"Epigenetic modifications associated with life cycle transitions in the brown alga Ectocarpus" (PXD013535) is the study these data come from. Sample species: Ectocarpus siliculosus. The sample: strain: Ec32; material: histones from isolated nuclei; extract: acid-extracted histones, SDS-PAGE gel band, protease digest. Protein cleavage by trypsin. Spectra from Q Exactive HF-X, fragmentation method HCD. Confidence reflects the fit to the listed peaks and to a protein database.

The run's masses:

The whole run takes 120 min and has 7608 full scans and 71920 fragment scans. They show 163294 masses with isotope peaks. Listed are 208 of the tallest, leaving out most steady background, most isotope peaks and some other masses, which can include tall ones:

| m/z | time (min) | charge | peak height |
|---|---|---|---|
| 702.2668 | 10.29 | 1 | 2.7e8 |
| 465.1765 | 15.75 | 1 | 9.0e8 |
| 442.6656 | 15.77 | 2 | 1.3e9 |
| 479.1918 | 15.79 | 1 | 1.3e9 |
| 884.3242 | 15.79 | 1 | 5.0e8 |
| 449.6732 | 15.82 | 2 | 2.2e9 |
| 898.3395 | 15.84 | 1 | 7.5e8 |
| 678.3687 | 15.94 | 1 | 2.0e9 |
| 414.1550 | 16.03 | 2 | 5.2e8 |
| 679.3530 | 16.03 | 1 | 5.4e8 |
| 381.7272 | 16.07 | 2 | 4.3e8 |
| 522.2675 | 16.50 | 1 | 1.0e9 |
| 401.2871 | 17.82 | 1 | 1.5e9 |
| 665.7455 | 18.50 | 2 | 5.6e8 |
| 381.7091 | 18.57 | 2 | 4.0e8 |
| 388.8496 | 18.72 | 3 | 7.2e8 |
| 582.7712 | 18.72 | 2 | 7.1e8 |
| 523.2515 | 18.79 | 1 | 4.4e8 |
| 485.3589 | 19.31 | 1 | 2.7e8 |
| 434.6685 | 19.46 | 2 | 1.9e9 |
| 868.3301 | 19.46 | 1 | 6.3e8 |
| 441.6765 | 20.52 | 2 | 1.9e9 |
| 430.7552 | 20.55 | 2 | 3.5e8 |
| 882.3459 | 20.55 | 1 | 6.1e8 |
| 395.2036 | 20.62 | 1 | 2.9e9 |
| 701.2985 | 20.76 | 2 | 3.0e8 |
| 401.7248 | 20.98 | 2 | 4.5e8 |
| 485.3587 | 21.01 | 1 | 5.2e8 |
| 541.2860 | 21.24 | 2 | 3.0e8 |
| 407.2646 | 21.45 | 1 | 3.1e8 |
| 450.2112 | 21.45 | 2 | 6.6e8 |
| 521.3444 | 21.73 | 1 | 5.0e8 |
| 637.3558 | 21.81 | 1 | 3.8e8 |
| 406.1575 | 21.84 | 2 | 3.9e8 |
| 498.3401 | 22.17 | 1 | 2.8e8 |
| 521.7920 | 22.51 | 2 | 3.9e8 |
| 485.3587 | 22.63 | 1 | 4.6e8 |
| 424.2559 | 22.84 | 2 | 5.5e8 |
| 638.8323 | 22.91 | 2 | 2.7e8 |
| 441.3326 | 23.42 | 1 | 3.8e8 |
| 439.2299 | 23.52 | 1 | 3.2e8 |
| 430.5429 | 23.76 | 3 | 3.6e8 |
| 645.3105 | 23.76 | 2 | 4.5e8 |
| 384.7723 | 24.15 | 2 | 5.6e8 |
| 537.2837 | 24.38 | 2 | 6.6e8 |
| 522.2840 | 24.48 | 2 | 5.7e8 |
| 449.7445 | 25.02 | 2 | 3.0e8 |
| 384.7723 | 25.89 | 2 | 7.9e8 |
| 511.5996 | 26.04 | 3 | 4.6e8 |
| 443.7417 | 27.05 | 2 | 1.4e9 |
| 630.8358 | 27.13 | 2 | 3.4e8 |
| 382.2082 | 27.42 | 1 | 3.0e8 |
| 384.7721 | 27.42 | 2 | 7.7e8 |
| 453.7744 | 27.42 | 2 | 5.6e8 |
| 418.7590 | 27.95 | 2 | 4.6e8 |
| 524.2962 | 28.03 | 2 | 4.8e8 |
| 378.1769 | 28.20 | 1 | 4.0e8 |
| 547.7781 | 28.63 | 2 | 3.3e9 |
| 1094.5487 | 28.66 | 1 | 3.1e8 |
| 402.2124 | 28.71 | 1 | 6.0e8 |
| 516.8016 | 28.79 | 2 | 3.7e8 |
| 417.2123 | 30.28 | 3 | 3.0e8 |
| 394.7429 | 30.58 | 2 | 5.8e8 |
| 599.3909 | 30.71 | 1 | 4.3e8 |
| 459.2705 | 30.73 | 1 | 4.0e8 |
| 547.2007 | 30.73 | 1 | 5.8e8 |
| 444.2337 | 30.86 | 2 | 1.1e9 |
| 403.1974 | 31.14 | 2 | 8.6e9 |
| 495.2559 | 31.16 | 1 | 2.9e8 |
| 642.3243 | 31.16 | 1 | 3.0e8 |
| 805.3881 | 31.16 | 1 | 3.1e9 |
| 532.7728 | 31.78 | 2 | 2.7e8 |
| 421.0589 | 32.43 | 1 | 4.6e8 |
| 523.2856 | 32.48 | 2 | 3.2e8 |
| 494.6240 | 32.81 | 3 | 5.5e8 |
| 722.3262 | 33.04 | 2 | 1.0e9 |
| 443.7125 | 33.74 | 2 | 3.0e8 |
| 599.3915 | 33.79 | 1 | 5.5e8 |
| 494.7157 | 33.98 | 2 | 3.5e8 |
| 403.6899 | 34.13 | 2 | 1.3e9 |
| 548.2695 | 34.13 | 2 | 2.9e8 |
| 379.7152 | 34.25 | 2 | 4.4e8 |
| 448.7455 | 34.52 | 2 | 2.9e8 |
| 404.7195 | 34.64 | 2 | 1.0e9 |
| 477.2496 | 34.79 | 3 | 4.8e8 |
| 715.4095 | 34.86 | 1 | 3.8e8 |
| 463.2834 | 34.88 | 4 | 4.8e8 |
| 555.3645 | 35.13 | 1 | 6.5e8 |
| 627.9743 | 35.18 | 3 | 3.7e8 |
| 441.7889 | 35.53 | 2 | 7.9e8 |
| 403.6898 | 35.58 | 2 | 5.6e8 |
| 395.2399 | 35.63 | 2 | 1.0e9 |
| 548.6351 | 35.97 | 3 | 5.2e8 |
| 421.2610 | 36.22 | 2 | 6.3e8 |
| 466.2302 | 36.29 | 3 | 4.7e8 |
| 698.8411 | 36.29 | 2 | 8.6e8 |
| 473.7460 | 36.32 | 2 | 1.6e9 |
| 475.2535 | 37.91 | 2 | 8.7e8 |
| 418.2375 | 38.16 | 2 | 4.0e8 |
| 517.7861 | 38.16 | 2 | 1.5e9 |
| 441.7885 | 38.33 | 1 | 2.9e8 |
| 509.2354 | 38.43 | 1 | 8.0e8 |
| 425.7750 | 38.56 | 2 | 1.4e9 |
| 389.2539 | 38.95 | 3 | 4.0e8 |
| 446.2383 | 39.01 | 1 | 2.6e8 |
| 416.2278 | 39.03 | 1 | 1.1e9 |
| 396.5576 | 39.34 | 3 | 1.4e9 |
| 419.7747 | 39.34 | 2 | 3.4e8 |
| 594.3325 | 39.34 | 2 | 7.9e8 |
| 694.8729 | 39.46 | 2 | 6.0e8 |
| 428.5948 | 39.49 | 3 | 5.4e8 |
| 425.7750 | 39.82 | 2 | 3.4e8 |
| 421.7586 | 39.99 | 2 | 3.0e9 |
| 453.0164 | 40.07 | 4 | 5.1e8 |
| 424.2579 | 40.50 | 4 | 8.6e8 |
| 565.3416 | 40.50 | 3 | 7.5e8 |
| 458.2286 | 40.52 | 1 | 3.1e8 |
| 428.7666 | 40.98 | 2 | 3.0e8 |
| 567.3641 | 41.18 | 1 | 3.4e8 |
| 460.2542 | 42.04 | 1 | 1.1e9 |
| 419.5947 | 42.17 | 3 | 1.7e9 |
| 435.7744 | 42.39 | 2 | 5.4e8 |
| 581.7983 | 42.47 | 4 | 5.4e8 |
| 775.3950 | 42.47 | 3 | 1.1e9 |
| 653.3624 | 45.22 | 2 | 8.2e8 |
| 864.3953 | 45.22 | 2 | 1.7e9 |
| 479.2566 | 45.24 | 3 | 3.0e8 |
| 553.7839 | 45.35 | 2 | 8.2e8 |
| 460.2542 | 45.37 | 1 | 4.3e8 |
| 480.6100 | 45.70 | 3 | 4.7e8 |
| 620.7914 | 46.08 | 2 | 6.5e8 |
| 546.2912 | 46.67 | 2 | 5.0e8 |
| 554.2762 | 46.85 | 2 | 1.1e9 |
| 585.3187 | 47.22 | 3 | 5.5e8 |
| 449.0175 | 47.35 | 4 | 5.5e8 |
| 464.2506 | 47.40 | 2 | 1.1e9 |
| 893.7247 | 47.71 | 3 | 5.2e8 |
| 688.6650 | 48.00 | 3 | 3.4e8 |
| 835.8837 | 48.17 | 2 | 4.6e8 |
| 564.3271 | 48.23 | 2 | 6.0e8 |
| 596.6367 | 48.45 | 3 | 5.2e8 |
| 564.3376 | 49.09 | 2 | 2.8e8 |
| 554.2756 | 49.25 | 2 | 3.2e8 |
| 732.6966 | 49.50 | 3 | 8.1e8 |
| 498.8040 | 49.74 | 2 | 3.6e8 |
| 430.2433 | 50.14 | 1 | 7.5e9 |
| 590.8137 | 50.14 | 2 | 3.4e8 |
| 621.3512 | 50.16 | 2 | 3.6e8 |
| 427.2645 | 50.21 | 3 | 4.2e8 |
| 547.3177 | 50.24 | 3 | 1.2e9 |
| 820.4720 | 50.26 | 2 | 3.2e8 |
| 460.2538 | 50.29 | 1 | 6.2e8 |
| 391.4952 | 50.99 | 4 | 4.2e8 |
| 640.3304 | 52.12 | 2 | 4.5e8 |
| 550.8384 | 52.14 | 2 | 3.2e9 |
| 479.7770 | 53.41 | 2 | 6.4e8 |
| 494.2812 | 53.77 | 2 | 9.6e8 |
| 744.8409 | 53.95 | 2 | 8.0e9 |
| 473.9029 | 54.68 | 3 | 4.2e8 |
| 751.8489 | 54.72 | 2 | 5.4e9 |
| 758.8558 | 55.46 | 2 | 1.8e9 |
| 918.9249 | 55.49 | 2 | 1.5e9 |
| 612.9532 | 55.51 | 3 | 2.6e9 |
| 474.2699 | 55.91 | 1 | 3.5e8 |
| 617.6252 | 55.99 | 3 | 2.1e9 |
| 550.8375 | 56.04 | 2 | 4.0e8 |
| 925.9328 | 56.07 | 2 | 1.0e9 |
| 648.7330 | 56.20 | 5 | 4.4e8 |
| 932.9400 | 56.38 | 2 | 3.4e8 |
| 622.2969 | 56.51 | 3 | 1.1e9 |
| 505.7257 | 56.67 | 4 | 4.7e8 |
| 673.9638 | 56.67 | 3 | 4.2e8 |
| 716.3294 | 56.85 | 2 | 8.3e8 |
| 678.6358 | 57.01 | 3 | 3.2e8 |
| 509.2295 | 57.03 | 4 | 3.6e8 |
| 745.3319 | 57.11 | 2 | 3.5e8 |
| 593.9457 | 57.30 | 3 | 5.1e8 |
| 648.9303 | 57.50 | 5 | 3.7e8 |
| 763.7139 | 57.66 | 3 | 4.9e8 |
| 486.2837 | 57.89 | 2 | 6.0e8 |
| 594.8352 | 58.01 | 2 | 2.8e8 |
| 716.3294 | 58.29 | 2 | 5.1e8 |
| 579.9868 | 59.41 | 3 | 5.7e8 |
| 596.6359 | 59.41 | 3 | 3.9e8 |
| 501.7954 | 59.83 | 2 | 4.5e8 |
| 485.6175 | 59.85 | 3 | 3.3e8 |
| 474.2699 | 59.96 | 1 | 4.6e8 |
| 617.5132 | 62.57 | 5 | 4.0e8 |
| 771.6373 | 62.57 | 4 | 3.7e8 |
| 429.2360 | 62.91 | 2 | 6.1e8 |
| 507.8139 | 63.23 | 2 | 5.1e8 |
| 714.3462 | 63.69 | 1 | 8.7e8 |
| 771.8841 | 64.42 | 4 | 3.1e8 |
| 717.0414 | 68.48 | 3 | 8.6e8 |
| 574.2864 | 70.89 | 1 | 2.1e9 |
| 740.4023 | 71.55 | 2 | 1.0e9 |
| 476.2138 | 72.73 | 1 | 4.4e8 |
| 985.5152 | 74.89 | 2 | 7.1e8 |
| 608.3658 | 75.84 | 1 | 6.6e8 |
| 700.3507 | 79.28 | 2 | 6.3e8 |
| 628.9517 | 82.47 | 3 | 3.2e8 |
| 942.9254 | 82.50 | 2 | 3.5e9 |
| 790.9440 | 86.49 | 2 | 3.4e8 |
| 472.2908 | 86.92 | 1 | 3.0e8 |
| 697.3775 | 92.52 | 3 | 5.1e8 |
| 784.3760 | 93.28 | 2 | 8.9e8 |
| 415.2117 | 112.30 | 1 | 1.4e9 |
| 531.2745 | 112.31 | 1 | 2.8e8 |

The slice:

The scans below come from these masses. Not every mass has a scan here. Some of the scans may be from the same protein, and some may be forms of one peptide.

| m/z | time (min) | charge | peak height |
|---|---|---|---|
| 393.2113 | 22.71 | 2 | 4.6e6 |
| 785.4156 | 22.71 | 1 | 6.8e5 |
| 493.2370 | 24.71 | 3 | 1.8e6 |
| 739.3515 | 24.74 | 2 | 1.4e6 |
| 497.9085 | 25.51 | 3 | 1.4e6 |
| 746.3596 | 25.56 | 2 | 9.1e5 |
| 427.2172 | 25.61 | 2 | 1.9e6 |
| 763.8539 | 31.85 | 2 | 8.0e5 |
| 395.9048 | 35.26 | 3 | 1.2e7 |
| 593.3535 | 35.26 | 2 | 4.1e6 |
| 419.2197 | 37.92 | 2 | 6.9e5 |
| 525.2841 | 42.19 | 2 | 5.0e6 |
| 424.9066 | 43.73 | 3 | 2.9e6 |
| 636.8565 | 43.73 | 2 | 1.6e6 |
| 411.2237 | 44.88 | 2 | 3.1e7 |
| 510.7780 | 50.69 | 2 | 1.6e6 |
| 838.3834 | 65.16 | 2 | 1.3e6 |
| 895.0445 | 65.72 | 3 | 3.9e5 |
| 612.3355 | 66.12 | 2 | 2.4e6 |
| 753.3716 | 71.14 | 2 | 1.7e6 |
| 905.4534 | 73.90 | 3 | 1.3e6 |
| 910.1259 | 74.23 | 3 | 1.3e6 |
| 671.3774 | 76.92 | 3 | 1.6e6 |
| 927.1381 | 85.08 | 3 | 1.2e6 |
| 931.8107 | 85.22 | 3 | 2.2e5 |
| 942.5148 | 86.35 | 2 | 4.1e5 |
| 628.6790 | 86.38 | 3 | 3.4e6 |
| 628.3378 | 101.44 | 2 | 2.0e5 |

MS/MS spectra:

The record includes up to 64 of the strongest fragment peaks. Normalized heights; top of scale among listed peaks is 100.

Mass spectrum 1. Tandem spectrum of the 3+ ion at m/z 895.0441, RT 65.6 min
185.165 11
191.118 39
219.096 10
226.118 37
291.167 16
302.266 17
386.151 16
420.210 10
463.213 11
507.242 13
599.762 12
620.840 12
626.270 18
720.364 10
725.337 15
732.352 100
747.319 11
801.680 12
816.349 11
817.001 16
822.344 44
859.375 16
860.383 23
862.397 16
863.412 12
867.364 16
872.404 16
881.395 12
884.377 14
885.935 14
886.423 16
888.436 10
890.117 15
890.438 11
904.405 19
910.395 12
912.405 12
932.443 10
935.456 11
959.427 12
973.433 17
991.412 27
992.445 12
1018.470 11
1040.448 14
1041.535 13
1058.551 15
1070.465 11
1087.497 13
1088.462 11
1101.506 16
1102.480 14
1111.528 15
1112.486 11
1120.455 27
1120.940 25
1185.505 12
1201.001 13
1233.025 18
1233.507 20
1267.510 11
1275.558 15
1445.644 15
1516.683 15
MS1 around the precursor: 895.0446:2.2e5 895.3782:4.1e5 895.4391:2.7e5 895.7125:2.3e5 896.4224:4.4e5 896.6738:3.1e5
Annotated peaks: y7 = 732.352, y21+++ = 822.344, a2 = 191.118, y19++ = 1120.455, y9 = 904.405, y21++ = 1233.025, y10-H2O = 973.433, y3 = 291.167, int PQC(+57.02) = 386.151, y18++ = 1040.448, b9 = 1102.480, y5 = 507.242, y12 = 1267.510, y19-CH4SO++ = 1088.462, int PQC(+57.02)VFD = 747.319, y4 = 420.210
First choice: AFPQC(+57.02)VFDHWQEM(+15.99)SGDPQSEGSK
Match probability: 0.90
Could also be: n/a

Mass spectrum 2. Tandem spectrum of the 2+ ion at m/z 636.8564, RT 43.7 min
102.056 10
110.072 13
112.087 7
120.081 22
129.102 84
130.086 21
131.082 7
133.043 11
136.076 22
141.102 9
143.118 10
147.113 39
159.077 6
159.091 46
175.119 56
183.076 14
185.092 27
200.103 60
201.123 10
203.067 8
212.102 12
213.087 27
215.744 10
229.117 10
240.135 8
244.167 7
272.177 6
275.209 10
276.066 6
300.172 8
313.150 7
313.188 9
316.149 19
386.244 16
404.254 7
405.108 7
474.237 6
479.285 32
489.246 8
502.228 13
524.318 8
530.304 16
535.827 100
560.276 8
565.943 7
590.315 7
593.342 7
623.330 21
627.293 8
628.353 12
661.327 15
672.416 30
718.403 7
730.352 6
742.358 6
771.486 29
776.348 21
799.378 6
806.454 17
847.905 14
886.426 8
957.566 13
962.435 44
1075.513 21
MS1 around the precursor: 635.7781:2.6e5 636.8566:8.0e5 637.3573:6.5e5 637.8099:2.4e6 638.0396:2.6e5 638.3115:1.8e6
Annotated peaks: y8++ = 535.827, y1 = 175.119, immonium W = 159.091, y7++ = 479.285, y5 = 672.416, y6 = 771.486, b3 = 316.149, y4 = 530.304, y6++ = 386.244, y7 = 957.566, b4 = 502.228, b2 = 203.067, y9++ = 593.342, immonium R-NH3 = 112.087, a4 = 474.237
First choice: SDLWVK(+14.02)NIQR
Match probability: 0.99
Could also be: n/a

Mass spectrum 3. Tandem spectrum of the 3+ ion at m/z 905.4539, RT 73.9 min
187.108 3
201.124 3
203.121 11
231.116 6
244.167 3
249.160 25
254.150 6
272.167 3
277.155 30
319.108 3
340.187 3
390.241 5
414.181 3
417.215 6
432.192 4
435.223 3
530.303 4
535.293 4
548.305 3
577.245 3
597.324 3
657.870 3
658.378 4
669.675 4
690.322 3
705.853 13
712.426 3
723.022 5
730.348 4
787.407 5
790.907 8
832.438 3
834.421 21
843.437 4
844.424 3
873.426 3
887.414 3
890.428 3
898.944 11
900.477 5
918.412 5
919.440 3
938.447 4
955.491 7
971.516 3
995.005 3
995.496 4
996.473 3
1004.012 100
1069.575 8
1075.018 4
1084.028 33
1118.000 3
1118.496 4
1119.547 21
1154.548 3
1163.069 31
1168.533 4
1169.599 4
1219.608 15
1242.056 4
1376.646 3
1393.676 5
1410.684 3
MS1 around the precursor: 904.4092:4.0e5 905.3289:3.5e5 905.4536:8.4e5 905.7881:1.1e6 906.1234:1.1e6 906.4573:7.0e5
Annotated peaks: y18++ = 1004.012, y19++ = 1084.028, y21++ = 1163.069, b2 = 277.155, a2 = 249.160, y20++ = 1119.547, y15++ = 834.421, y22++ = 1219.608, y12++ = 705.853, y16++ = 898.944, y9 = 1069.575, y14++ = 790.907, y17++ = 955.491, b8-H2O = 900.477, b3 = 390.241, y12-NH3 = 1393.676, y19-H2O++ = 1075.018, y18-NH3++ = 995.496, y9++ = 535.293, b5-H2O = 530.303, int LSAC(+57.02) = 432.192, int PLE = 340.187, y6 = 712.426, y18-H2O++ = 995.005, int YLSA = 435.223, int SAC(+57.02) = 319.108, y12 = 1410.684, int LS = 201.124, b5 = 548.305, y16-NH3++ = 890.428, b6-H2O = 690.322, int PLESGI = 597.324, y21-NH3++ = 1154.548
First choice: LYLSAC(+57.02)PLESGIPEDVEEGRLNPR
Match probability: 0.99
Could also be: n/a

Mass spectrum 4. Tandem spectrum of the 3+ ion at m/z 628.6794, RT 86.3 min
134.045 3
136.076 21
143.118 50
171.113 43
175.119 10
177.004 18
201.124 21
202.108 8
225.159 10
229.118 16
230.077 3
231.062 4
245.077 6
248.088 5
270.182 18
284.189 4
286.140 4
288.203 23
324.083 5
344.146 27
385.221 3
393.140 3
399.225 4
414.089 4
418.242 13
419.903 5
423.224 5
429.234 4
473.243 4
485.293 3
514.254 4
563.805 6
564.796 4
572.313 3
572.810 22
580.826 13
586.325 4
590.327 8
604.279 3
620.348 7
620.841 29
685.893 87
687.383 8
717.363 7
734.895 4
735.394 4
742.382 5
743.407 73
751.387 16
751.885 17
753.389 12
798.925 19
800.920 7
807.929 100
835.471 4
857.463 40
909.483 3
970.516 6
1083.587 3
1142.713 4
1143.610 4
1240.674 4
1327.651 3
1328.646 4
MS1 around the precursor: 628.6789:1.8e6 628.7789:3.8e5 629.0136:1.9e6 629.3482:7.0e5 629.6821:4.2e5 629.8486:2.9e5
Annotated peaks: y13++ = 807.929, y11++ = 685.893, y12++ = 743.407, a2 = 143.118, b2 = 171.113, y14++ = 857.463, y10-NH3++ = 620.841, int VED = 344.146, y2 = 288.203, immonium Y = 136.076, int VE-CO = 201.124, b14++ = 798.925, b3 = 270.182, int VE = 229.118, y6++ = 418.242, y9++ = 580.826, y10-H2O++ = 620.348, int ED = 245.077, int DIPP = 423.224, y12-NH3++ isotope = 735.394, b4 = 399.225, y9-NH3 = 1143.610, y10-NH3 = 1240.674, b5 = 514.254, y12-NH3++ = 734.895, y3-H2O = 385.221, y9-NH3++ = 572.313
First choice: GLVEDIPPLDRYLDRL
Match probability: 0.90
Could also be: n/a
Likely interfering peptide: NDYFSDFSGVYSQISR/3 at m/z 628.95, with y1 = 175.119, b2 = 230.077, b3 = 393.140, y5 = 590.327, y6 = 753.389, y8 = 909.483

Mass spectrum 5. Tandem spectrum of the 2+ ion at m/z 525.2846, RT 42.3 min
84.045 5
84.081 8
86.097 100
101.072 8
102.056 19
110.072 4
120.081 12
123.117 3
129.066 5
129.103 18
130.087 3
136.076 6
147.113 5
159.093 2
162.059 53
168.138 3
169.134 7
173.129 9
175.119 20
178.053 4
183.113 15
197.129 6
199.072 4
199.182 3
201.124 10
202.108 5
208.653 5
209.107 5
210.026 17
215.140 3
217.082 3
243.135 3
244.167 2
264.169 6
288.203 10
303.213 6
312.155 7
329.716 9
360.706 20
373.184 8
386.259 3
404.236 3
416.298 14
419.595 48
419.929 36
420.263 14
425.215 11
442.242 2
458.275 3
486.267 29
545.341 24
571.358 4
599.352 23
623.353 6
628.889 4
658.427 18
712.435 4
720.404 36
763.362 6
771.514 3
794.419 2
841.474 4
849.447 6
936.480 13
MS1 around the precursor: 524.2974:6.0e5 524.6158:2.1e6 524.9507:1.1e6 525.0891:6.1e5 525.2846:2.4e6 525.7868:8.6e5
Annotated peaks: immonium L/I = 86.097, y6 = 720.404, y1 = 175.119, y6++ = 360.706, immonium E = 102.056, b2-H2O = 183.113, y8 = 936.480, y3 = 425.215, b2 = 201.124, a2 = 173.129, b3-H2O = 312.155, y5 = 623.353, y7 = 849.447, immonium Y = 136.076, immonium E-H2O = 84.045
First choice: ISEPVVSYR
Match probability: 0.99
Could also be: n/a

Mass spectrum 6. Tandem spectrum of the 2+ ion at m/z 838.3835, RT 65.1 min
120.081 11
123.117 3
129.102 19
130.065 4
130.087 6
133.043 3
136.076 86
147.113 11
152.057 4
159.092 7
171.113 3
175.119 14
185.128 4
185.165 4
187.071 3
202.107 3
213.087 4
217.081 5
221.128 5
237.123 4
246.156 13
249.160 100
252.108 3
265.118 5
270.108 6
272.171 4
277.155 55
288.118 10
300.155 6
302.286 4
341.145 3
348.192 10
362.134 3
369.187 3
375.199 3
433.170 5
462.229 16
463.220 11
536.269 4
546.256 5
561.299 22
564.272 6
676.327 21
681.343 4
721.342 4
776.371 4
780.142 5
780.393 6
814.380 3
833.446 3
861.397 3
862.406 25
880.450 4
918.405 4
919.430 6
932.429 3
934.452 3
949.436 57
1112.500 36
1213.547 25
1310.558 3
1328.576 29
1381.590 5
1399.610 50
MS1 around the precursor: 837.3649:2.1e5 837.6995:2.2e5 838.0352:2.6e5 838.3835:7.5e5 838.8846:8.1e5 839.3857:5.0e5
Annotated peaks: a2 = 249.160, immonium Y = 136.076, y8 = 949.436, b2 = 277.155, y12 = 1399.610, y9 = 1112.500, y11 = 1328.576, y7 = 862.406, y10 = 1213.547, y5 = 561.299, y6 = 676.327, y4 = 462.229, y1 = 175.119, y2 = 246.156, b4 = 463.220, int ADT = 288.118, b3 = 348.192, immonium W = 159.092, int ADT-H2O = 270.108, int LAD = 300.155, b5 = 564.272, y12-H2O = 1381.590, b5-H2O = 546.256, int TY = 265.118, int DT = 217.081, int LA = 185.128, a5 = 536.269, int TY-CO = 237.123, int AD = 187.071, y11-H2O = 1310.558, y3 = 375.199
First choice: YLADTYSWDVSEAR
Match probability: 0.99
Could also be: n/a

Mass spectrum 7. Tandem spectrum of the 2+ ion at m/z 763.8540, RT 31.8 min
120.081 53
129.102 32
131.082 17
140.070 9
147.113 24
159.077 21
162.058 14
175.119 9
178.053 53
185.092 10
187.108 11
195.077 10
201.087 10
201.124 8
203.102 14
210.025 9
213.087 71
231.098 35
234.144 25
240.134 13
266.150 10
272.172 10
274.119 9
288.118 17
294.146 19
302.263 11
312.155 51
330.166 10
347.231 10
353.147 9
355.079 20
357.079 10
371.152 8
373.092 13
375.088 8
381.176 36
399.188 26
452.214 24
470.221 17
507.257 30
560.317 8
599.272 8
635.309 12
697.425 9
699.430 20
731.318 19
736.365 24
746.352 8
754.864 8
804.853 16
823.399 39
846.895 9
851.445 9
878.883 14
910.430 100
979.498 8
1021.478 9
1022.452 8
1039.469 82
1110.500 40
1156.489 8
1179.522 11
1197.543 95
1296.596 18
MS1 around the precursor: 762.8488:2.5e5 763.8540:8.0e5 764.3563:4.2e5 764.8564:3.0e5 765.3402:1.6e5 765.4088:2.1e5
Annotated peaks: y8 = 910.430, y11 = 1197.543, y9 = 1039.469, b2-H2O = 213.087, b3-H2O = 312.155, y10 = 1110.500, y7 = 823.399, b2 = 231.098, y1-H2O = 129.102, y4 = 507.257, b4-H2O = 399.188, y2 = 234.144, y6 = 736.365, y1 = 147.113, int SA = 159.077, y12 = 1296.596, b5-H2O = 470.221, int SAE = 288.118, int SA-CO = 131.082, a2 = 203.102, y5 = 635.309, y11-H2O = 1179.522, int VS = 187.108, b3 = 330.166, int AE = 201.087, y3 = 347.231, int C(+57.02)L = 274.119, y9-H2O = 1021.478, int TV = 201.124, y11++ = 599.272, y9-NH3 = 1022.452
First choice: ETVSAESSTQC(+57.02)LSK
Match probability: 0.99
Could also be: n/a

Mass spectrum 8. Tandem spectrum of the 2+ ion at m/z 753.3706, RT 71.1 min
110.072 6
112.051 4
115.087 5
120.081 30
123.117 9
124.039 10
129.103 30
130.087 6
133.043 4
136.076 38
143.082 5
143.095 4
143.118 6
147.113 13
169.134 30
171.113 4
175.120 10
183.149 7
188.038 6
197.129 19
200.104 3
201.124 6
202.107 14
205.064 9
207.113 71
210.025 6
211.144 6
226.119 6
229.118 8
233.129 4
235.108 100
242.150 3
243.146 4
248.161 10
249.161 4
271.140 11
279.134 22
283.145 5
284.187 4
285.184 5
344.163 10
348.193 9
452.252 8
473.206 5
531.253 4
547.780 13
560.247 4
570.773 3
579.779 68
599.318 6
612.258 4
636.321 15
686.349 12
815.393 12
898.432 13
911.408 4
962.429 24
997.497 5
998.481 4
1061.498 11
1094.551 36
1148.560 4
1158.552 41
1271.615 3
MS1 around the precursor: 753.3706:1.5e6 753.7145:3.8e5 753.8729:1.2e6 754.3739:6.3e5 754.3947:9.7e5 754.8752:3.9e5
Annotated peaks: b2 = 235.108, a2 = 207.113, y10++ = 579.779, y10 = 1158.552, immonium Y = 136.076, y10-CH4SO = 1094.551, y1-H2O = 129.103, int PV-CO = 169.134, immonium F = 120.081, y8 = 962.429, int PV = 197.129, y11++ = 636.321, y8-CH4SO = 898.432, y1 = 147.113, y10-CH4SO++ = 547.780, y6 = 686.349, y7 = 815.393, y9 = 1061.498, y2 = 248.161, int PVM(+15.99) = 344.163, b3 = 348.193, y4 = 452.252, int LP-CO = 183.149, int LP = 211.144, y5 = 599.318, y1-NH3 = 130.087, y9-CH4SO = 997.497, y8-NH3++ = 473.206, y9++ = 531.253, y10-H2O++ = 570.773
First choice: AYLPVM(+15.99)ESFGFTK
Match probability: 0.99
Could also be: n/a

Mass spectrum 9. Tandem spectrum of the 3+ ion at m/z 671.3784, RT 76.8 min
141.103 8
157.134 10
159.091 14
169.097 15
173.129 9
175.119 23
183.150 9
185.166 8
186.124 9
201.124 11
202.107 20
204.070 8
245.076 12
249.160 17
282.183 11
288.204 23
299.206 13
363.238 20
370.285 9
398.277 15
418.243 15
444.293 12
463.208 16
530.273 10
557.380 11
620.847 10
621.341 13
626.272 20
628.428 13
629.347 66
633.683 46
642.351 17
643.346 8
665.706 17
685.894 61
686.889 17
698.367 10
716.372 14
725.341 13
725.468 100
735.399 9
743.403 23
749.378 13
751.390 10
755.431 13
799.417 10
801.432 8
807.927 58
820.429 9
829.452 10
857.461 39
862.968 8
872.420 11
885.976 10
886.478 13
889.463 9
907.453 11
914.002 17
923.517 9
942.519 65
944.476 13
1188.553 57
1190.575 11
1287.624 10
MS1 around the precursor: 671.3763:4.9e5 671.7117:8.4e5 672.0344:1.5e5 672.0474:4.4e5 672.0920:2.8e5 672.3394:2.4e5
Relative to scan 4, this peptide measures about 128.10 Da heavier. Shared peaks include scan 4's y2, y6++, y11++, y12++, y13++ and y14++. Shifted by that mass, divided by the ion's charge: scan 4's b2 to 299.206 (b3 here), b3 to 398.277 (b4 here), b5 to 642.351 (b6 here), b14++ to 862.968 (b15++ here).
Annotated peaks: y10++ = 629.347, y16++ = 942.519, y11++ = 685.894, y13++ = 807.927, y14++ = 857.461, y12++ = 743.403, y2 = 288.204, y15++ = 914.002, p-NH3+++ = 665.706, b6 = 642.351, b4 = 398.277, b2-NH3 = 169.097, y6++ = 418.243, b3 = 299.206, b7 = 755.431, int ED = 245.076, b3-NH3 = 282.183, y10-NH3++ = 620.847, y13-NH3++ = 799.417, a4 = 370.285, b2 = 186.124, b15++ = 862.968, b3-H2O++ = 141.103
First choice: KGLVEDIPPLDRYLDRL
Match probability: 0.99
Could also be: n/a

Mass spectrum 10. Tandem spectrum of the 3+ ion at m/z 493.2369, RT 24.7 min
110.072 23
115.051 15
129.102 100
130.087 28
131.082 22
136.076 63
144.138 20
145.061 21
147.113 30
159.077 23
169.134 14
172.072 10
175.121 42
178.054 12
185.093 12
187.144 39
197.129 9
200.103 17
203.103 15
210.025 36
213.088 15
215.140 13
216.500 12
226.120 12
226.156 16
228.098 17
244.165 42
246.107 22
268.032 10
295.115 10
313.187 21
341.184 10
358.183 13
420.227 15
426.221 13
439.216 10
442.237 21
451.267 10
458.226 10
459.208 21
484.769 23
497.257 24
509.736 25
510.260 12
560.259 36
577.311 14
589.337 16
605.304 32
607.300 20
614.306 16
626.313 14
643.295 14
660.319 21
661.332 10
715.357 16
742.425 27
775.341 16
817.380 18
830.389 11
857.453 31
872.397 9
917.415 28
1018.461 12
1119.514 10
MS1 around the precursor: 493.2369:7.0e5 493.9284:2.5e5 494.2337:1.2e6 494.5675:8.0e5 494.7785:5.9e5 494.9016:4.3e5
Annotated peaks: y1-H2O = 129.102, y10++ = 560.259, y1 = 147.113, y8 = 917.415, y1-NH3 = 130.087, y9++ = 509.736, immonium H = 110.072, b3 = 246.107, b2 = 145.061, y8++ = 459.208, b5-H2O = 442.237, b3-H2O = 228.098, y5 = 614.306, y6 = 715.357, y3 = 420.227, y6++ = 358.183, y9 = 1018.461, y7 = 830.389, y10 = 1119.514, b4-H2O = 341.184
First choice: SGTITTSDTGHC(+57.02)IK
Match probability: 0.99
Could also be: n/a

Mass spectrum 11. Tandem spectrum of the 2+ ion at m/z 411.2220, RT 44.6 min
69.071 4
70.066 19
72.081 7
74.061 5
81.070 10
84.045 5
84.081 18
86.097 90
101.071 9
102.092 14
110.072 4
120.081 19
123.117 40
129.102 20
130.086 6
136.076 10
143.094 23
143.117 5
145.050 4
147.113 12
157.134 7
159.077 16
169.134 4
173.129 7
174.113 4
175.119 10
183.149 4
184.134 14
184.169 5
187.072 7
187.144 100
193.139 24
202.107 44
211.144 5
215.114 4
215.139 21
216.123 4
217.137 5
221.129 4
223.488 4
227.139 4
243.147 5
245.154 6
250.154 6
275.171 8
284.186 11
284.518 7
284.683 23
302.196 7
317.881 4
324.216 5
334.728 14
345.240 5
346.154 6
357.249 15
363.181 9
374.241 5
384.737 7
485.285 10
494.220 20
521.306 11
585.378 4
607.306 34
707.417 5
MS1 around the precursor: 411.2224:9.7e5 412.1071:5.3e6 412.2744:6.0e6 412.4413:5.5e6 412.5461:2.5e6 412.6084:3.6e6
Annotated peaks: a2 = 187.144, immonium L/I = 86.097, y5 = 607.306, b2 = 215.139, y4 = 494.220, y1 = 175.119, y3 = 363.181, y3-NH3 = 346.154, a1 = 74.061, y2-NH3 = 215.114
First choice: TIIMMGR
Match probability: 0.95
Could also be: n/a

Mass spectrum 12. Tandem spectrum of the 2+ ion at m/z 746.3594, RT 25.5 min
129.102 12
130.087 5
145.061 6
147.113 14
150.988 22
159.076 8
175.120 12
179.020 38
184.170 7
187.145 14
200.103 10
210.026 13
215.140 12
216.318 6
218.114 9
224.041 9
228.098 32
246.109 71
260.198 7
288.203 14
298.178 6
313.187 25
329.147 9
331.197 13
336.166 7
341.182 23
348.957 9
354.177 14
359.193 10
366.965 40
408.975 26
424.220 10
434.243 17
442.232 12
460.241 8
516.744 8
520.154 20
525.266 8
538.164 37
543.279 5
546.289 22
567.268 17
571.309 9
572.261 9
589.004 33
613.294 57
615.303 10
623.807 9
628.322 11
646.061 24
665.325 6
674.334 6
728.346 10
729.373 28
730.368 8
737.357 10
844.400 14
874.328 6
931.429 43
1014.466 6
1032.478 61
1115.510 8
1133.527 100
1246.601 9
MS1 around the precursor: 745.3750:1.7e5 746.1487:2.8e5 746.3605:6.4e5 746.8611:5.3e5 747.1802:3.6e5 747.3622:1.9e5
Relative to scan 10, this peptide measures about 14.02 Da heavier. The peaks in common include that scan's b2, b3 and y1. Moved by the same mass: scan 10's y3 to 434.243, y5 to 628.322, y6 to 729.373, y7 to 844.400, y8 to 931.429.
Annotated peaks: y10 = 1133.527, b3 = 246.109, y9 = 1032.478, y8 = 931.429, b3-H2O = 228.098, y6 = 729.373, b4-H2O = 341.182, y10++ = 567.268, y3 = 434.243, y7 = 844.400, y1 = 147.113, int TI-CO = 187.145, a4 = 331.197, y1-H2O = 129.102, int TI = 215.140, b5-H2O = 442.232, y5 = 628.322, p-H2O++ = 737.357, b4 = 359.193, y11-NH3++ = 615.303, y11++ = 623.807, a3 = 218.114, y4 = 571.309, y11 = 1246.601, int GT = 159.076, b5 = 460.241, y10-H2O = 1115.510, y9++ = 516.744, y2 = 260.198, y9-H2O = 1014.466, b2 = 145.061, y12-H2O++ = 665.325, y12++ = 674.334, b6-H2O = 543.279, y1-NH3 = 130.087
First choice: SGTITTSDTGHC(+71.04)IK
Match probability: 0.90
Could also be: n/a

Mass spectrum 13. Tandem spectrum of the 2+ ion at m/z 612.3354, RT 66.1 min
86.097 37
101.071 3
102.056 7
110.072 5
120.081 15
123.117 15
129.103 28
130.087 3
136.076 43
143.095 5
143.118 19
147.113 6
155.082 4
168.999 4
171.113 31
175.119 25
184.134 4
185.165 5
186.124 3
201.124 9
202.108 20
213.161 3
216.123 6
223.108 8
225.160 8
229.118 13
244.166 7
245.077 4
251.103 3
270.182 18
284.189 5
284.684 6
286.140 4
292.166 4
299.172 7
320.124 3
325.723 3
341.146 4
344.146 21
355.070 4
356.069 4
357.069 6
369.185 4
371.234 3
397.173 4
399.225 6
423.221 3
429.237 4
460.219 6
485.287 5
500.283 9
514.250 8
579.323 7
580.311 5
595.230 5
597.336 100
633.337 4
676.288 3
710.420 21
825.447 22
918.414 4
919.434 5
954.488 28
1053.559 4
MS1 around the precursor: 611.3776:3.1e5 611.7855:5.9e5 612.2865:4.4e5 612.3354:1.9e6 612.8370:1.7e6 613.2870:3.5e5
Compared with scan 4, the neutral mass is about 660.36 Da lighter. Recurring here: scan 4's b2, b3, b4 and b5.
Annotated peaks: y5 = 597.336, immonium L/I = 86.097, b2 = 171.113, y8 = 954.488, y1 = 175.119, y7 = 825.447, int VED = 344.146, y6 = 710.420, a2 = 143.118, b3 = 270.182, int VE = 229.118, y4 = 500.283, int VE-CO = 201.124, b5 = 514.250, immonium E = 102.056, y5++ = 299.172, y5-H2O = 579.323, b4 = 399.225, y5-NH3 = 580.311, int LV-CO = 185.165, int ED = 245.077, y9 = 1053.559, int DIPP = 423.221, int LV = 213.161
First choice: GLVEDIPPLDR
Match probability: 0.99
Could also be: n/a

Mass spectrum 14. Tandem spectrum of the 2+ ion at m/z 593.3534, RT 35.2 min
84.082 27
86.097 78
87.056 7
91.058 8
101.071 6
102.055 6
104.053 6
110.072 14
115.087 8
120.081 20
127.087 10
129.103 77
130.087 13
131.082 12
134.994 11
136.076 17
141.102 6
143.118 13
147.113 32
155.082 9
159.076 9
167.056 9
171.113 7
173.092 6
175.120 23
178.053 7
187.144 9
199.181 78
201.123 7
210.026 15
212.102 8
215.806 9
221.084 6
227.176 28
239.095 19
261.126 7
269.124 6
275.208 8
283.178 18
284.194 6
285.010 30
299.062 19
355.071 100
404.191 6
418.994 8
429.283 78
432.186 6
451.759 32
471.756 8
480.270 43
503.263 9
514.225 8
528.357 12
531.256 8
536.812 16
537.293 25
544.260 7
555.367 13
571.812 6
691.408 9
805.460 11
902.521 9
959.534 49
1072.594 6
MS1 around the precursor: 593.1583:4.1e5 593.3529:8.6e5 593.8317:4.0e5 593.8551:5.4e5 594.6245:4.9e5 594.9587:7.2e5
Annotated peaks: a2 = 199.181, y4 = 429.283, immonium L/I = 86.097, y1-H2O = 129.103, y9 = 959.534, y9++ = 480.270, y1 = 147.113, y8++ = 451.759, b2 = 227.176, immonium K-NH3 = 84.082, int PGK = 283.178, immonium Y = 136.076, y10++ = 536.812, y1-NH3 = 130.087, int LG-CO = 143.118, y5 = 528.357, y7 = 805.460, int GP-CO = 127.087, int GP = 155.082, y9-NH3++ = 471.756, int PN = 212.102, y2 = 275.208, immonium N = 87.056, int LG = 171.113, int GPNY = 432.186, b3 = 284.194, int GPN = 269.124
First choice: ILGPNYVPGKK
Match probability: 0.99
Could also be: n/a

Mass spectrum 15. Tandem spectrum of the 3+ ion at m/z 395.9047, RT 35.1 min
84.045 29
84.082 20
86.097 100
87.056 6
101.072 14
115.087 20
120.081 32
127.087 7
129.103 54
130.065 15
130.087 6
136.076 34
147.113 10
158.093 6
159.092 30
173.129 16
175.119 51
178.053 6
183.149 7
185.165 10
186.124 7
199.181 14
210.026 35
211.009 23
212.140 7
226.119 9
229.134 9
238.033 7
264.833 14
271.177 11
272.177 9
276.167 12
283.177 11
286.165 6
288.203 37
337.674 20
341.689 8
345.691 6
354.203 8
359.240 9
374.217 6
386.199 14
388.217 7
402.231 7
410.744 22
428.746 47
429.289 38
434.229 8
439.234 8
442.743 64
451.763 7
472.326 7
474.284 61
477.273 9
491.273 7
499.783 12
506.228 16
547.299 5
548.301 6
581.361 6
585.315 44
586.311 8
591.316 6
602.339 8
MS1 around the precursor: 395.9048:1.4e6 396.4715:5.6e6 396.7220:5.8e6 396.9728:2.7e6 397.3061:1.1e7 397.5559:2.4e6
The same neutral mass as scan 14, in a different charge state and at about the same time. Shared peaks include that scan's y1, y4 and y8++.
Annotated peaks: immonium L/I = 86.097, y1-H2O = 129.103, y4 = 429.289, immonium Y = 136.076, immonium K-NH3 = 84.082, a2 = 199.181, y1 = 147.113, b5-H2O = 477.273, y8++ = 451.763, y1-NH3 = 130.087, immonium N = 87.056
First choice: ILGPNYVPGKK
Match probability: 0.90
Could also be: n/a

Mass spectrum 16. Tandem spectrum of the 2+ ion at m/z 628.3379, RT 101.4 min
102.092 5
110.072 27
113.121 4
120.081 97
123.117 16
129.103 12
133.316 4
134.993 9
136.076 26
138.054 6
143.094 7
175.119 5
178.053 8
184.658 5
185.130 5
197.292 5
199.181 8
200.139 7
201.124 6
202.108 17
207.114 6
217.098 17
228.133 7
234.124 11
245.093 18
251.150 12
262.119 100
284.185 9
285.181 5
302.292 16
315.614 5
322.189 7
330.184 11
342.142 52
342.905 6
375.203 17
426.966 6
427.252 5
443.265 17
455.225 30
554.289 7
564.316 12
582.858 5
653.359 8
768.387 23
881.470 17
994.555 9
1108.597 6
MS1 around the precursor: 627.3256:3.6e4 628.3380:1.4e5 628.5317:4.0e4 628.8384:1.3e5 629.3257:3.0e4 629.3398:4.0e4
Annotated peaks: b2 = 262.119, immonium F = 120.081, y3 = 342.142, y4 = 455.225, immonium H = 110.072, y7 = 768.387, b2-NH3 = 245.093, y8 = 881.470, b3 = 375.203, int LH = 251.150, a2 = 234.124, y9 = 994.555, y6 = 653.359, y5 = 554.289, int LHA = 322.189, int NL-CO = 200.139, int NL = 228.133, y10 = 1108.597, int LDVV = 427.252
First choice: FNLLDVVLHAD
Match probability: 0.99
Could also be: n/a

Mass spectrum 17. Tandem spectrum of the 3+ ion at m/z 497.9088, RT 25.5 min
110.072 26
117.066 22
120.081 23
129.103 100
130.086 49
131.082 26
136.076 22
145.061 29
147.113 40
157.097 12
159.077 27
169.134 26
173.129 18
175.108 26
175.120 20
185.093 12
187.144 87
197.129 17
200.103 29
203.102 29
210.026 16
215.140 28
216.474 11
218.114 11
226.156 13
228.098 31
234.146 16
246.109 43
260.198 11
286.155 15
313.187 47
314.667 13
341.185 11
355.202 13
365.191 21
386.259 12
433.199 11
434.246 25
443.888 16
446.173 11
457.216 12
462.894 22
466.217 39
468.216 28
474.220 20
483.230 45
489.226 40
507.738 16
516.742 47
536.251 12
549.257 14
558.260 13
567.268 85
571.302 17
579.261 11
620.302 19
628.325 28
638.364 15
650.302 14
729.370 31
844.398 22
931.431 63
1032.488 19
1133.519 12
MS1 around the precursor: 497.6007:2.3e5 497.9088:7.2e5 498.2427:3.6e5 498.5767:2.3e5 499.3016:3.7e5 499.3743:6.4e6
Same neutral mass as scan 12, at another charge and at about the same time. Shared peaks include that scan's y5, y6, y7, y8, y9, y9++, y10 and y10++.
Annotated peaks: y1-H2O = 129.103, int TI-CO = 187.144, y10++ = 567.268, y8 = 931.431, y1-NH3 = 130.086, y9++ = 516.742, b3 = 246.109, y1 = 147.113, y8++ = 466.217, y6 = 729.370, b3-H2O = 228.098, b2 = 145.061, int TT = 203.102, y5 = 628.325, int TI = 215.140, int GT = 159.077, int GT-CO = 131.082, immonium H = 110.072, int TT-CO = 175.108, y3 = 434.246, y7 = 844.398, a2 = 117.066, y6++ = 365.191, y9 = 1032.488, y4 = 571.302, int TI-H2O = 197.129, y9-H2O++ = 507.738, y4++ = 286.155, y5++ = 314.667, y10-H2O++ = 558.260, int TT-H2O = 185.093, y8-H2O++ = 457.216, y10 = 1133.519, y2 = 260.198, b4-H2O = 341.185, a3 = 218.114
First choice: SGTITTSDTGHC(+71.04)IK
Match probability: 0.90
Could also be: n/a

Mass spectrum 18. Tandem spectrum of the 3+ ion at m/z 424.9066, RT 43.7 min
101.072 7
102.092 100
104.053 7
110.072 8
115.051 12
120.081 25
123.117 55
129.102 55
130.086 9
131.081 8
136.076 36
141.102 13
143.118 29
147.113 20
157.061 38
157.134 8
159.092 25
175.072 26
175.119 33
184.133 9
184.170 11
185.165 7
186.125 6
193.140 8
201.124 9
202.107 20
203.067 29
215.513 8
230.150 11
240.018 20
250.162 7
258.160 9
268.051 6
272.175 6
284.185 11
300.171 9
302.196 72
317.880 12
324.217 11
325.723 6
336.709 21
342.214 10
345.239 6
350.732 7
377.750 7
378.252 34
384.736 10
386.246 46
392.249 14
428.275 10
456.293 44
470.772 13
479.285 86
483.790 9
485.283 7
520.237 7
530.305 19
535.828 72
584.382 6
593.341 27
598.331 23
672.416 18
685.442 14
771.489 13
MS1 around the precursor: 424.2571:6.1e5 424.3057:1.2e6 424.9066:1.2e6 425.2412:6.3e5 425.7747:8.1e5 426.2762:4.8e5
The same neutral mass as scan 2, at another charge and at about the same time. Recurring here: that scan's y1, y4, y5, y6, y6++, y7++, y8++ and y9++.
Annotated peaks: y7++ = 479.285, y8++ = 535.828, y6++ = 386.246, y1 = 175.119, b2 = 203.067, y9++ = 593.341, a2 = 175.072, immonium W = 159.092, y5++ = 336.709, y4 = 530.305, y5 = 672.416, y6 = 771.489, y7-NH3++ = 470.772, immonium Q = 101.072
First choice: SDLWVK(+14.02)NIQR
Match probability: 0.99
Could also be: n/a

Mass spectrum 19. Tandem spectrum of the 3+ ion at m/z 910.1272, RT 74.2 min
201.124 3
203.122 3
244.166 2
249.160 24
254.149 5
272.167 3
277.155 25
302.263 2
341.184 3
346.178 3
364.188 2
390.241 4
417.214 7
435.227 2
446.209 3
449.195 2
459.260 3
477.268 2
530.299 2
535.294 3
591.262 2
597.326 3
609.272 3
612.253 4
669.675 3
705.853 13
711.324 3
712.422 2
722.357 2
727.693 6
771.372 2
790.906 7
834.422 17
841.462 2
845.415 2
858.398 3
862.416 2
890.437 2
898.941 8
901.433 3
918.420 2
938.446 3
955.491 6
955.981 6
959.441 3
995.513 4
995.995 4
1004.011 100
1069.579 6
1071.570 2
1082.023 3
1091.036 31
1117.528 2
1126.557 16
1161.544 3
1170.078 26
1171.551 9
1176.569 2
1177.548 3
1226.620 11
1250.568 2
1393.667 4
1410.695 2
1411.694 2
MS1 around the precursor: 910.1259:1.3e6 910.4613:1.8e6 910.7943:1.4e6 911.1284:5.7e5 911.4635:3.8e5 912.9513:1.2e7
Relative to scan 3, the neutral mass is about 14.02 Da heavier. Recurring here: that scan's y9++, y12, y12++, y14++, y15++, y16++, y17++ and y18++. Shifted by that mass, divided by the ion's charge: scan 3's y19++ to 1091.036, y20++ to 1126.557, y21++ to 1170.078, y22++ to 1226.620.
Annotated peaks: y18++ = 1004.011, y19++ = 1091.036, y21++ = 1170.078, b2 = 277.155, a2 = 249.160, y15++ = 834.422, y20++ = 1126.557, y12++ = 705.853, y22++ = 1226.620, y16++ = 898.941, y14++ = 790.906, y17++ = 955.491, y9 = 1069.579, y18-NH3++ = 995.513, b3 = 390.241, y12-NH3 = 1393.667, int YLS-H2O = 346.178, y9++ = 535.294, y21-NH3++ = 1161.544, int LS = 201.124, y19-H2O++ = 1082.023, int LSAC(+71.04) = 446.209, y2 = 272.167, int PLESGI = 597.326, b4-H2O = 459.260, b5-H2O = 530.299, y6 = 712.422, y16-NH3++ = 890.437, y7 = 841.462, y20-H2O++ = 1117.528, y12 isotope = 1411.694, int YLS = 364.188, y12 = 1410.695, b4 = 477.268, b6 = 722.357, int YLSA = 435.227
First choice: LYLSAC(+71.04)PLESGIPEDVEEGRLNPR
Match probability: 0.90
Could also be: n/a

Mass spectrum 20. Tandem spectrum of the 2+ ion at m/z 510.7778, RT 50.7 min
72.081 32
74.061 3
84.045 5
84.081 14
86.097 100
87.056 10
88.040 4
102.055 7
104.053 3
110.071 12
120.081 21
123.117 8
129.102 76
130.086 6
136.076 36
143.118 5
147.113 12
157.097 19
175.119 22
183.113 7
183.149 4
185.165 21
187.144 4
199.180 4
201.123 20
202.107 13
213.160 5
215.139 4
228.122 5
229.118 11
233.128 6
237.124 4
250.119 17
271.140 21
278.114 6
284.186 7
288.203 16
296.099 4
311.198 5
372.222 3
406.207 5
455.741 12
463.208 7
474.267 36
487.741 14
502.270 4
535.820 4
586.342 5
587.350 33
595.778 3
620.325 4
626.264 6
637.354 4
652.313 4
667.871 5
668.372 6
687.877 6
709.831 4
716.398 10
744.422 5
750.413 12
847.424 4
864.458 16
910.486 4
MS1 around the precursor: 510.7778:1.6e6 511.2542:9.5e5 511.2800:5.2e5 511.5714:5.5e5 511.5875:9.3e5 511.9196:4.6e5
Annotated peaks: immonium L/I = 86.097, a2 = 129.102, y4 = 474.267, immonium Y = 136.076, y5 = 587.350, immonium V = 72.081, y1 = 175.119, b3 = 271.140, b2 = 157.097, int NY-CO = 250.119, y7 = 864.458, y2 = 288.203, y6 = 750.413, immonium N = 87.056, immonium E = 102.055, int NY = 278.114, immonium E-H2O = 84.045, y7-NH3 = 847.424
First choice: GVNYLGEIR
Match probability: 0.99
Could also be: n/a

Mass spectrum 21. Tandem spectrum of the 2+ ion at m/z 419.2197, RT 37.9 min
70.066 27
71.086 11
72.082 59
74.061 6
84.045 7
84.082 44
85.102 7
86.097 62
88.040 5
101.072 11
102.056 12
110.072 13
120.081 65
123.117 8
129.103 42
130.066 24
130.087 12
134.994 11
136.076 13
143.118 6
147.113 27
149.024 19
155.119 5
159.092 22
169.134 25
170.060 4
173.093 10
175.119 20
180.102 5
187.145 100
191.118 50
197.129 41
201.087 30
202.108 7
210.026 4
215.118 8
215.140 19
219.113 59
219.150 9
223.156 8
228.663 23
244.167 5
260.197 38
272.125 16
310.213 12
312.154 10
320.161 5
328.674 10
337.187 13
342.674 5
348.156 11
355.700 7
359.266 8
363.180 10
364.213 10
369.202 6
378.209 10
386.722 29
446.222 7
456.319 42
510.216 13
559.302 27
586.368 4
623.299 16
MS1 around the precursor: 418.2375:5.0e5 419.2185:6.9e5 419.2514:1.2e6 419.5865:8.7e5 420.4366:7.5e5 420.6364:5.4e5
Against scan 11, the neutral mass is about 16.00 Da heavier. Shared peaks include scan 11's b2, y1 and y3. Moved by the same mass: scan 11's y4 to 510.216, y5 to 623.299.
Annotated peaks: a2 = 187.145, immonium L/I = 86.097, b2-H2O = 197.129, y5-CH4SO = 559.302, y1 = 175.119, b2 = 215.140, y5 = 623.299, y4 = 510.216, b3-H2O = 310.213, y5++ = 312.154, y3 = 363.180, a1 = 74.061
First choice: TIIM(+15.99)MGR
Match probability: 0.95
Could also be: n/a

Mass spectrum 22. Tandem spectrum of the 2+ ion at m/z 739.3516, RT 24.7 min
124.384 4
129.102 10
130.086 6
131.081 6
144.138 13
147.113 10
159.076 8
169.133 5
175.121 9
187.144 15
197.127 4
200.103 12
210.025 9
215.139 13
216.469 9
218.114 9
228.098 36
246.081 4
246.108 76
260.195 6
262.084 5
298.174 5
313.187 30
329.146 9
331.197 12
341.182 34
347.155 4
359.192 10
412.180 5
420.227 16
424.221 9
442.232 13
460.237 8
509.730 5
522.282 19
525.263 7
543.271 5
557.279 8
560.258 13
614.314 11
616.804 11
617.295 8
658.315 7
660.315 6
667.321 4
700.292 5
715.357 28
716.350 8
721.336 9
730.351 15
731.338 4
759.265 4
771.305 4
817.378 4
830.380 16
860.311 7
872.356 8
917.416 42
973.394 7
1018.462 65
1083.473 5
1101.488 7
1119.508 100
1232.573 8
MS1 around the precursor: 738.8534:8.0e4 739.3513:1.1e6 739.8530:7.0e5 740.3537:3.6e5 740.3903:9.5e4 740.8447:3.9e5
The same neutral mass as scan 10, at another charge and at about the same time. Recurring here: that scan's y5, y6, y7, y8, y9, y9++, y10 and y10++.
Annotated peaks: y10 = 1119.508, b3 = 246.108, y9 = 1018.462, y8 = 917.416, b3-H2O = 228.098, b4-H2O = 341.182, y6 = 715.357, y7 = 830.380, y3 = 420.227, p-H2O++ = 730.351, int TI-CO = 187.144, int TI = 215.139, y10++ = 560.258, b5-H2O = 442.232, a4 = 331.197, y11++ = 616.804, y5 = 614.314, y1 = 147.113, b4 = 359.192, y1-H2O = 129.102, a3 = 218.114, int GT = 159.076, b5 = 460.237, y4 = 557.279, y11 = 1232.573, y10-H2O = 1101.488, y12-H2O++ = 658.315, int GT-CO = 131.081, y2 = 260.195, y1-NH3 = 130.086, y9++ = 509.730, b6-H2O = 543.271, int TI-H2O = 197.127, y12++ = 667.321
First choice: SGTITTSDTGHC(+57.02)IK
Match probability: 0.99
Could also be: n/a

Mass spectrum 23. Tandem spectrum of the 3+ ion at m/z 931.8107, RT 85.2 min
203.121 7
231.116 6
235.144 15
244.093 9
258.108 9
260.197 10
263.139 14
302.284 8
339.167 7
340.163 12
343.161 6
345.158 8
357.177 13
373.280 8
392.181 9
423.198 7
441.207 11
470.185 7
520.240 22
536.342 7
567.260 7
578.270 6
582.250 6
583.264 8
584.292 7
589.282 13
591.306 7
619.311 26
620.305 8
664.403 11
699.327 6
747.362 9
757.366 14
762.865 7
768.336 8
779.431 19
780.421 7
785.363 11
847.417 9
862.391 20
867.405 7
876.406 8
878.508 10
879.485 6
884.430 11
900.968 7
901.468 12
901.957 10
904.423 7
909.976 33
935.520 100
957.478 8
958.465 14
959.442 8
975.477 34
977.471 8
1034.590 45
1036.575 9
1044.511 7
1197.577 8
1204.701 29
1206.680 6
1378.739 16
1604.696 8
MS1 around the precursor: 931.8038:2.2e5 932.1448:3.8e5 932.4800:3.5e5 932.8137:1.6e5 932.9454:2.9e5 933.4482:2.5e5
Annotated peaks: y8 = 935.520, y9 = 1034.590, b8 = 975.477, y17++ = 909.976, y11 = 1204.701, b5 = 619.311, b4 = 520.240, b7 = 862.391, y6 = 779.431, y12 = 1378.739, a2 = 235.144, b2 = 263.139, int VEQ = 357.177, y17-NH3++ = 901.468, int PAGN = 340.163, int PAGNT = 441.207, y5 = 664.403, y7 = 878.508, y2 = 260.197, int EQ = 258.108, int QD = 244.093, b6 = 747.362, b3 = 392.181, y3 = 373.280, int C(+71.04)GL = 345.158, b8-H2O = 957.478, int VEQ-H2O = 339.167, y4 = 536.342, y17-H2O++ = 900.968, int VQD = 343.161
First choice: YVEQVQDIPAGNTC(+71.04)GLVGVDQYLLK
Match probability: 0.90
Could also be: n/a

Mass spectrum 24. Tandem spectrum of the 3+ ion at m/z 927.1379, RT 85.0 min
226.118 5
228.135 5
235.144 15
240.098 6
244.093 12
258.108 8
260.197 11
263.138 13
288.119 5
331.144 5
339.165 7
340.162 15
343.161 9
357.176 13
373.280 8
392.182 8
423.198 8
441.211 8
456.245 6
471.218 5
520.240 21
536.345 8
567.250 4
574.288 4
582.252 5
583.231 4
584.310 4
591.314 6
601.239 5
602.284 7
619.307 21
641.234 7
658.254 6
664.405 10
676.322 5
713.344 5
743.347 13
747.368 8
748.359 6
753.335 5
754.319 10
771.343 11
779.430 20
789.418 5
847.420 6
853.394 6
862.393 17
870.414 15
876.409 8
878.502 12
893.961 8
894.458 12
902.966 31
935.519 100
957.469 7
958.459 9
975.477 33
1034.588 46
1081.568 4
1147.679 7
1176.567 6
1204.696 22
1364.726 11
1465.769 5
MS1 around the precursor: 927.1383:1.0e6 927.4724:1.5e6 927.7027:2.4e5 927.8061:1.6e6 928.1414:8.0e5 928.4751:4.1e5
Relative to scan 23, this peptide measures about 14.02 Da lighter. Shared peaks include that scan's y3, y4, y5, y6, y7, y8, y9 and y11. Moved by the same mass, divided by the ion's charge: that scan's y12 to 1364.726, y17++ to 902.966.
Annotated peaks: y8 = 935.519, y9 = 1034.588, b8 = 975.477, y17++ = 902.966, y11 = 1204.696, b4 = 520.240, b5 = 619.307, y6 = 779.430, b7 = 862.393, a2 = 235.144, int PAGN = 340.162, int VEQ = 357.176, b2 = 263.138, int QD = 244.093, y17-NH3++ = 894.458, y7 = 878.502, y12 = 1364.726, y2 = 260.197, y5 = 664.405, b8-NH3 = 958.459, int VQD = 343.161, int PAGNT = 441.211, y3 = 373.280, b3 = 392.182, y17-H2O++ = 893.961, int EQ = 258.108, y4 = 536.345, b6 = 747.368, b5-NH3 = 602.284, y10 = 1147.679, b8-H2O = 957.469, int VEQ-H2O = 339.165, a5 = 591.314, int EQ-H2O = 240.098, int VEQV = 456.245, int C(+57.02)GL = 331.144, int QV = 228.135, int PAGNTC(+57.02) = 601.239, int PAG = 226.118, int QVQD = 471.218, y13 = 1465.769
First choice: YVEQVQDIPAGNTC(+57.02)GLVGVDQYLLK
Match probability: 0.99
Could also be: n/a

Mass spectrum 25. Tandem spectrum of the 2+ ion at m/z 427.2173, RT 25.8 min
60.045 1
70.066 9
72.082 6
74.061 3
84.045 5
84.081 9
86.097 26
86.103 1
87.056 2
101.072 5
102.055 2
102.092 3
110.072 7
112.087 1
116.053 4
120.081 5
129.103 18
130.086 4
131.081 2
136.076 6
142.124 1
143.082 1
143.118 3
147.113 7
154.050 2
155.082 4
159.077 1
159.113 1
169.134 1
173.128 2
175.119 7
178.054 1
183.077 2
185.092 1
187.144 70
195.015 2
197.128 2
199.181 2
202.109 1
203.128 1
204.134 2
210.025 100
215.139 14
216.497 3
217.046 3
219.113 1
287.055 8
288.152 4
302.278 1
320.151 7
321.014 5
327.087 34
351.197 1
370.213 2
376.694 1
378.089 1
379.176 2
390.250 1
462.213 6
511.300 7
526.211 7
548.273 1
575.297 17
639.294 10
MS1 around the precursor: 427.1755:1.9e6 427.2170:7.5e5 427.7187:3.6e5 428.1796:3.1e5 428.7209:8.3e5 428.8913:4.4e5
Relative to scan 21, the neutral mass is about 16.00 Da heavier. Recurring here: scan 21's b2 and y1. Moved by the same mass, divided by the ion's charge: scan 21's y3 to 379.176, y4 to 526.211, y5 to 639.294, y5++ to 320.151.
Annotated peaks: a2 = 187.144, immonium L/I = 86.097, y5-CH4SO = 575.297, b2 = 215.139, y5 = 639.294, y4 = 526.211, y1 = 175.119, y5++ = 320.151, y4-CH4SO = 462.213, y5-CH4SO++ = 288.152, a1 = 74.061, y3 = 379.176, b2-H2O = 197.128, immonium R-NH3 = 112.087, y6++ = 376.694
First choice: TIIM(+15.99)M(+15.99)GR
Match probability: 0.99
Could also be: n/a

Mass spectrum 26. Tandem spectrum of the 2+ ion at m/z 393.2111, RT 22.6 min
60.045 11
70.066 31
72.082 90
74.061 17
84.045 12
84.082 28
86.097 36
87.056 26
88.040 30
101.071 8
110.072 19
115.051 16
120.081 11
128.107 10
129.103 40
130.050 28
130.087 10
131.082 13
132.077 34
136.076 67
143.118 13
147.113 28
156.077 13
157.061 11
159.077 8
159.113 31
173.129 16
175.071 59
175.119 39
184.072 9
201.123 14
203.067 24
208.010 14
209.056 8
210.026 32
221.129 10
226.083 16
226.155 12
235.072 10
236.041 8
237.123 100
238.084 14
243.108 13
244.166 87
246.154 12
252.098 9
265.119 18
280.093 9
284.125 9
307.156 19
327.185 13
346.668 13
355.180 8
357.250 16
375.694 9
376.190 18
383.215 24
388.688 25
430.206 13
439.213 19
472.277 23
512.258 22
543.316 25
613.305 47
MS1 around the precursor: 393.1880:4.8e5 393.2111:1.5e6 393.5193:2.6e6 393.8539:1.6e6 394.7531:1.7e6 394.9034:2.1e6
Annotated peaks: y2 = 244.166, y1-H2O = 129.103, immonium L/I = 86.097, immonium P = 70.066, immonium D = 88.040, y1 = 147.113, immonium K-NH3 = 84.082, a1 = 87.056, y5 = 543.316, y4 = 472.277, b2-NH3 = 226.083, y3 = 357.250, y6-H2O++ = 327.185, b2 = 243.108, immonium Q-NH3 = 84.045, y2-H2O = 226.155, y1-NH3 = 130.087, immonium Q = 101.071
First choice: NQADLPK
Match probability: 0.99
Could also be: n/a

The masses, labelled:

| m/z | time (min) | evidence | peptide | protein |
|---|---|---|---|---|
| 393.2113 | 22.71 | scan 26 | NQADLPK | EF2 |
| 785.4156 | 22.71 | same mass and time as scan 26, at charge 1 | NQADLPK | EF2 |
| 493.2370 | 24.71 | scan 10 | SGTITTSDTGHC(+57.02)IK | EF2 |
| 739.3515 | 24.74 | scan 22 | SGTITTSDTGHC(+57.02)IK | EF2 |
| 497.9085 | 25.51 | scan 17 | SGTITTSDTGHC(+71.04)IK | EF2 |
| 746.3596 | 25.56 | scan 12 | SGTITTSDTGHC(+71.04)IK | EF2 |
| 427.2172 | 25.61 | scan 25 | TIIM(+15.99)M(+15.99)GR | EF2 |
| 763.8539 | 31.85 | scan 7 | ETVSAESSTQC(+57.02)LSK | EF2 |
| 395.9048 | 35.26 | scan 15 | ILGPNYVPGKK | EF2 |
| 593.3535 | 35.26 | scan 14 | ILGPNYVPGKK | EF2 |
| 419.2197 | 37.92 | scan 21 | TIIM(+15.99)MGR | EF2 |
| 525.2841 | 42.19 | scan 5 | ISEPVVSYR | EF2 |
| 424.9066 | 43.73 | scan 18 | SDLWVK(+14.02)NIQR | EF2 |
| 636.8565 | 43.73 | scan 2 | SDLWVK(+14.02)NIQR | EF2 |
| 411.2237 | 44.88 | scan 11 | TIIMMGR | EF2 |
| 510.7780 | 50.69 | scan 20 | GVNYLGEIR | EF2 |
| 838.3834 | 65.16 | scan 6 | YLADTYSWDVSEAR | EF2 |
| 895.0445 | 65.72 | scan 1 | AFPQC(+57.02)VFDHWQEM(+15.99)SGDPQSEGSK | EF2 |
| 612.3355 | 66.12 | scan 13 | GLVEDIPPLDR | EF2 |
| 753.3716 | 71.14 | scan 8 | AYLPVM(+15.99)ESFGFTK | EF2 |
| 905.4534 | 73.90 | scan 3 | LYLSAC(+57.02)PLESGIPEDVEEGRLNPR | EF2 |
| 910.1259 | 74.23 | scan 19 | LYLSAC(+71.04)PLESGIPEDVEEGRLNPR | EF2 |
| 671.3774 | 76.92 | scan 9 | KGLVEDIPPLDRYLDRL | EF2 |
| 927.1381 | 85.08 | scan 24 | YVEQVQDIPAGNTC(+57.02)GLVGVDQYLLK | EF2 |
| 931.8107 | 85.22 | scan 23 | YVEQVQDIPAGNTC(+71.04)GLVGVDQYLLK | EF2 |
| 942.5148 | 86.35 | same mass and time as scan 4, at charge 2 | GLVEDIPPLDRYLDRL | EF2 |
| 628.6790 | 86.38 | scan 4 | GLVEDIPPLDRYLDRL | EF2 |
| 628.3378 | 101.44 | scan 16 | FNLLDVVLHAD | EF2 |

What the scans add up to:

- Scans 1, 2, 3, 4, 5, 6, 7, 8, 9, 10, 11, 12, 13, 14, 15, 16, 17, 18, 19, 20, 21, 22, 23, 24, 25 and 26: 17 peptides of EF2, translation elongation factor 2 (EF2, D7FZQ6). These scans cover residues 452-518, 536-542, 595-617, 625-648, 657-670, 691-699, 725-735, 809-821, 831-853 and 865-881 of its 881 residues.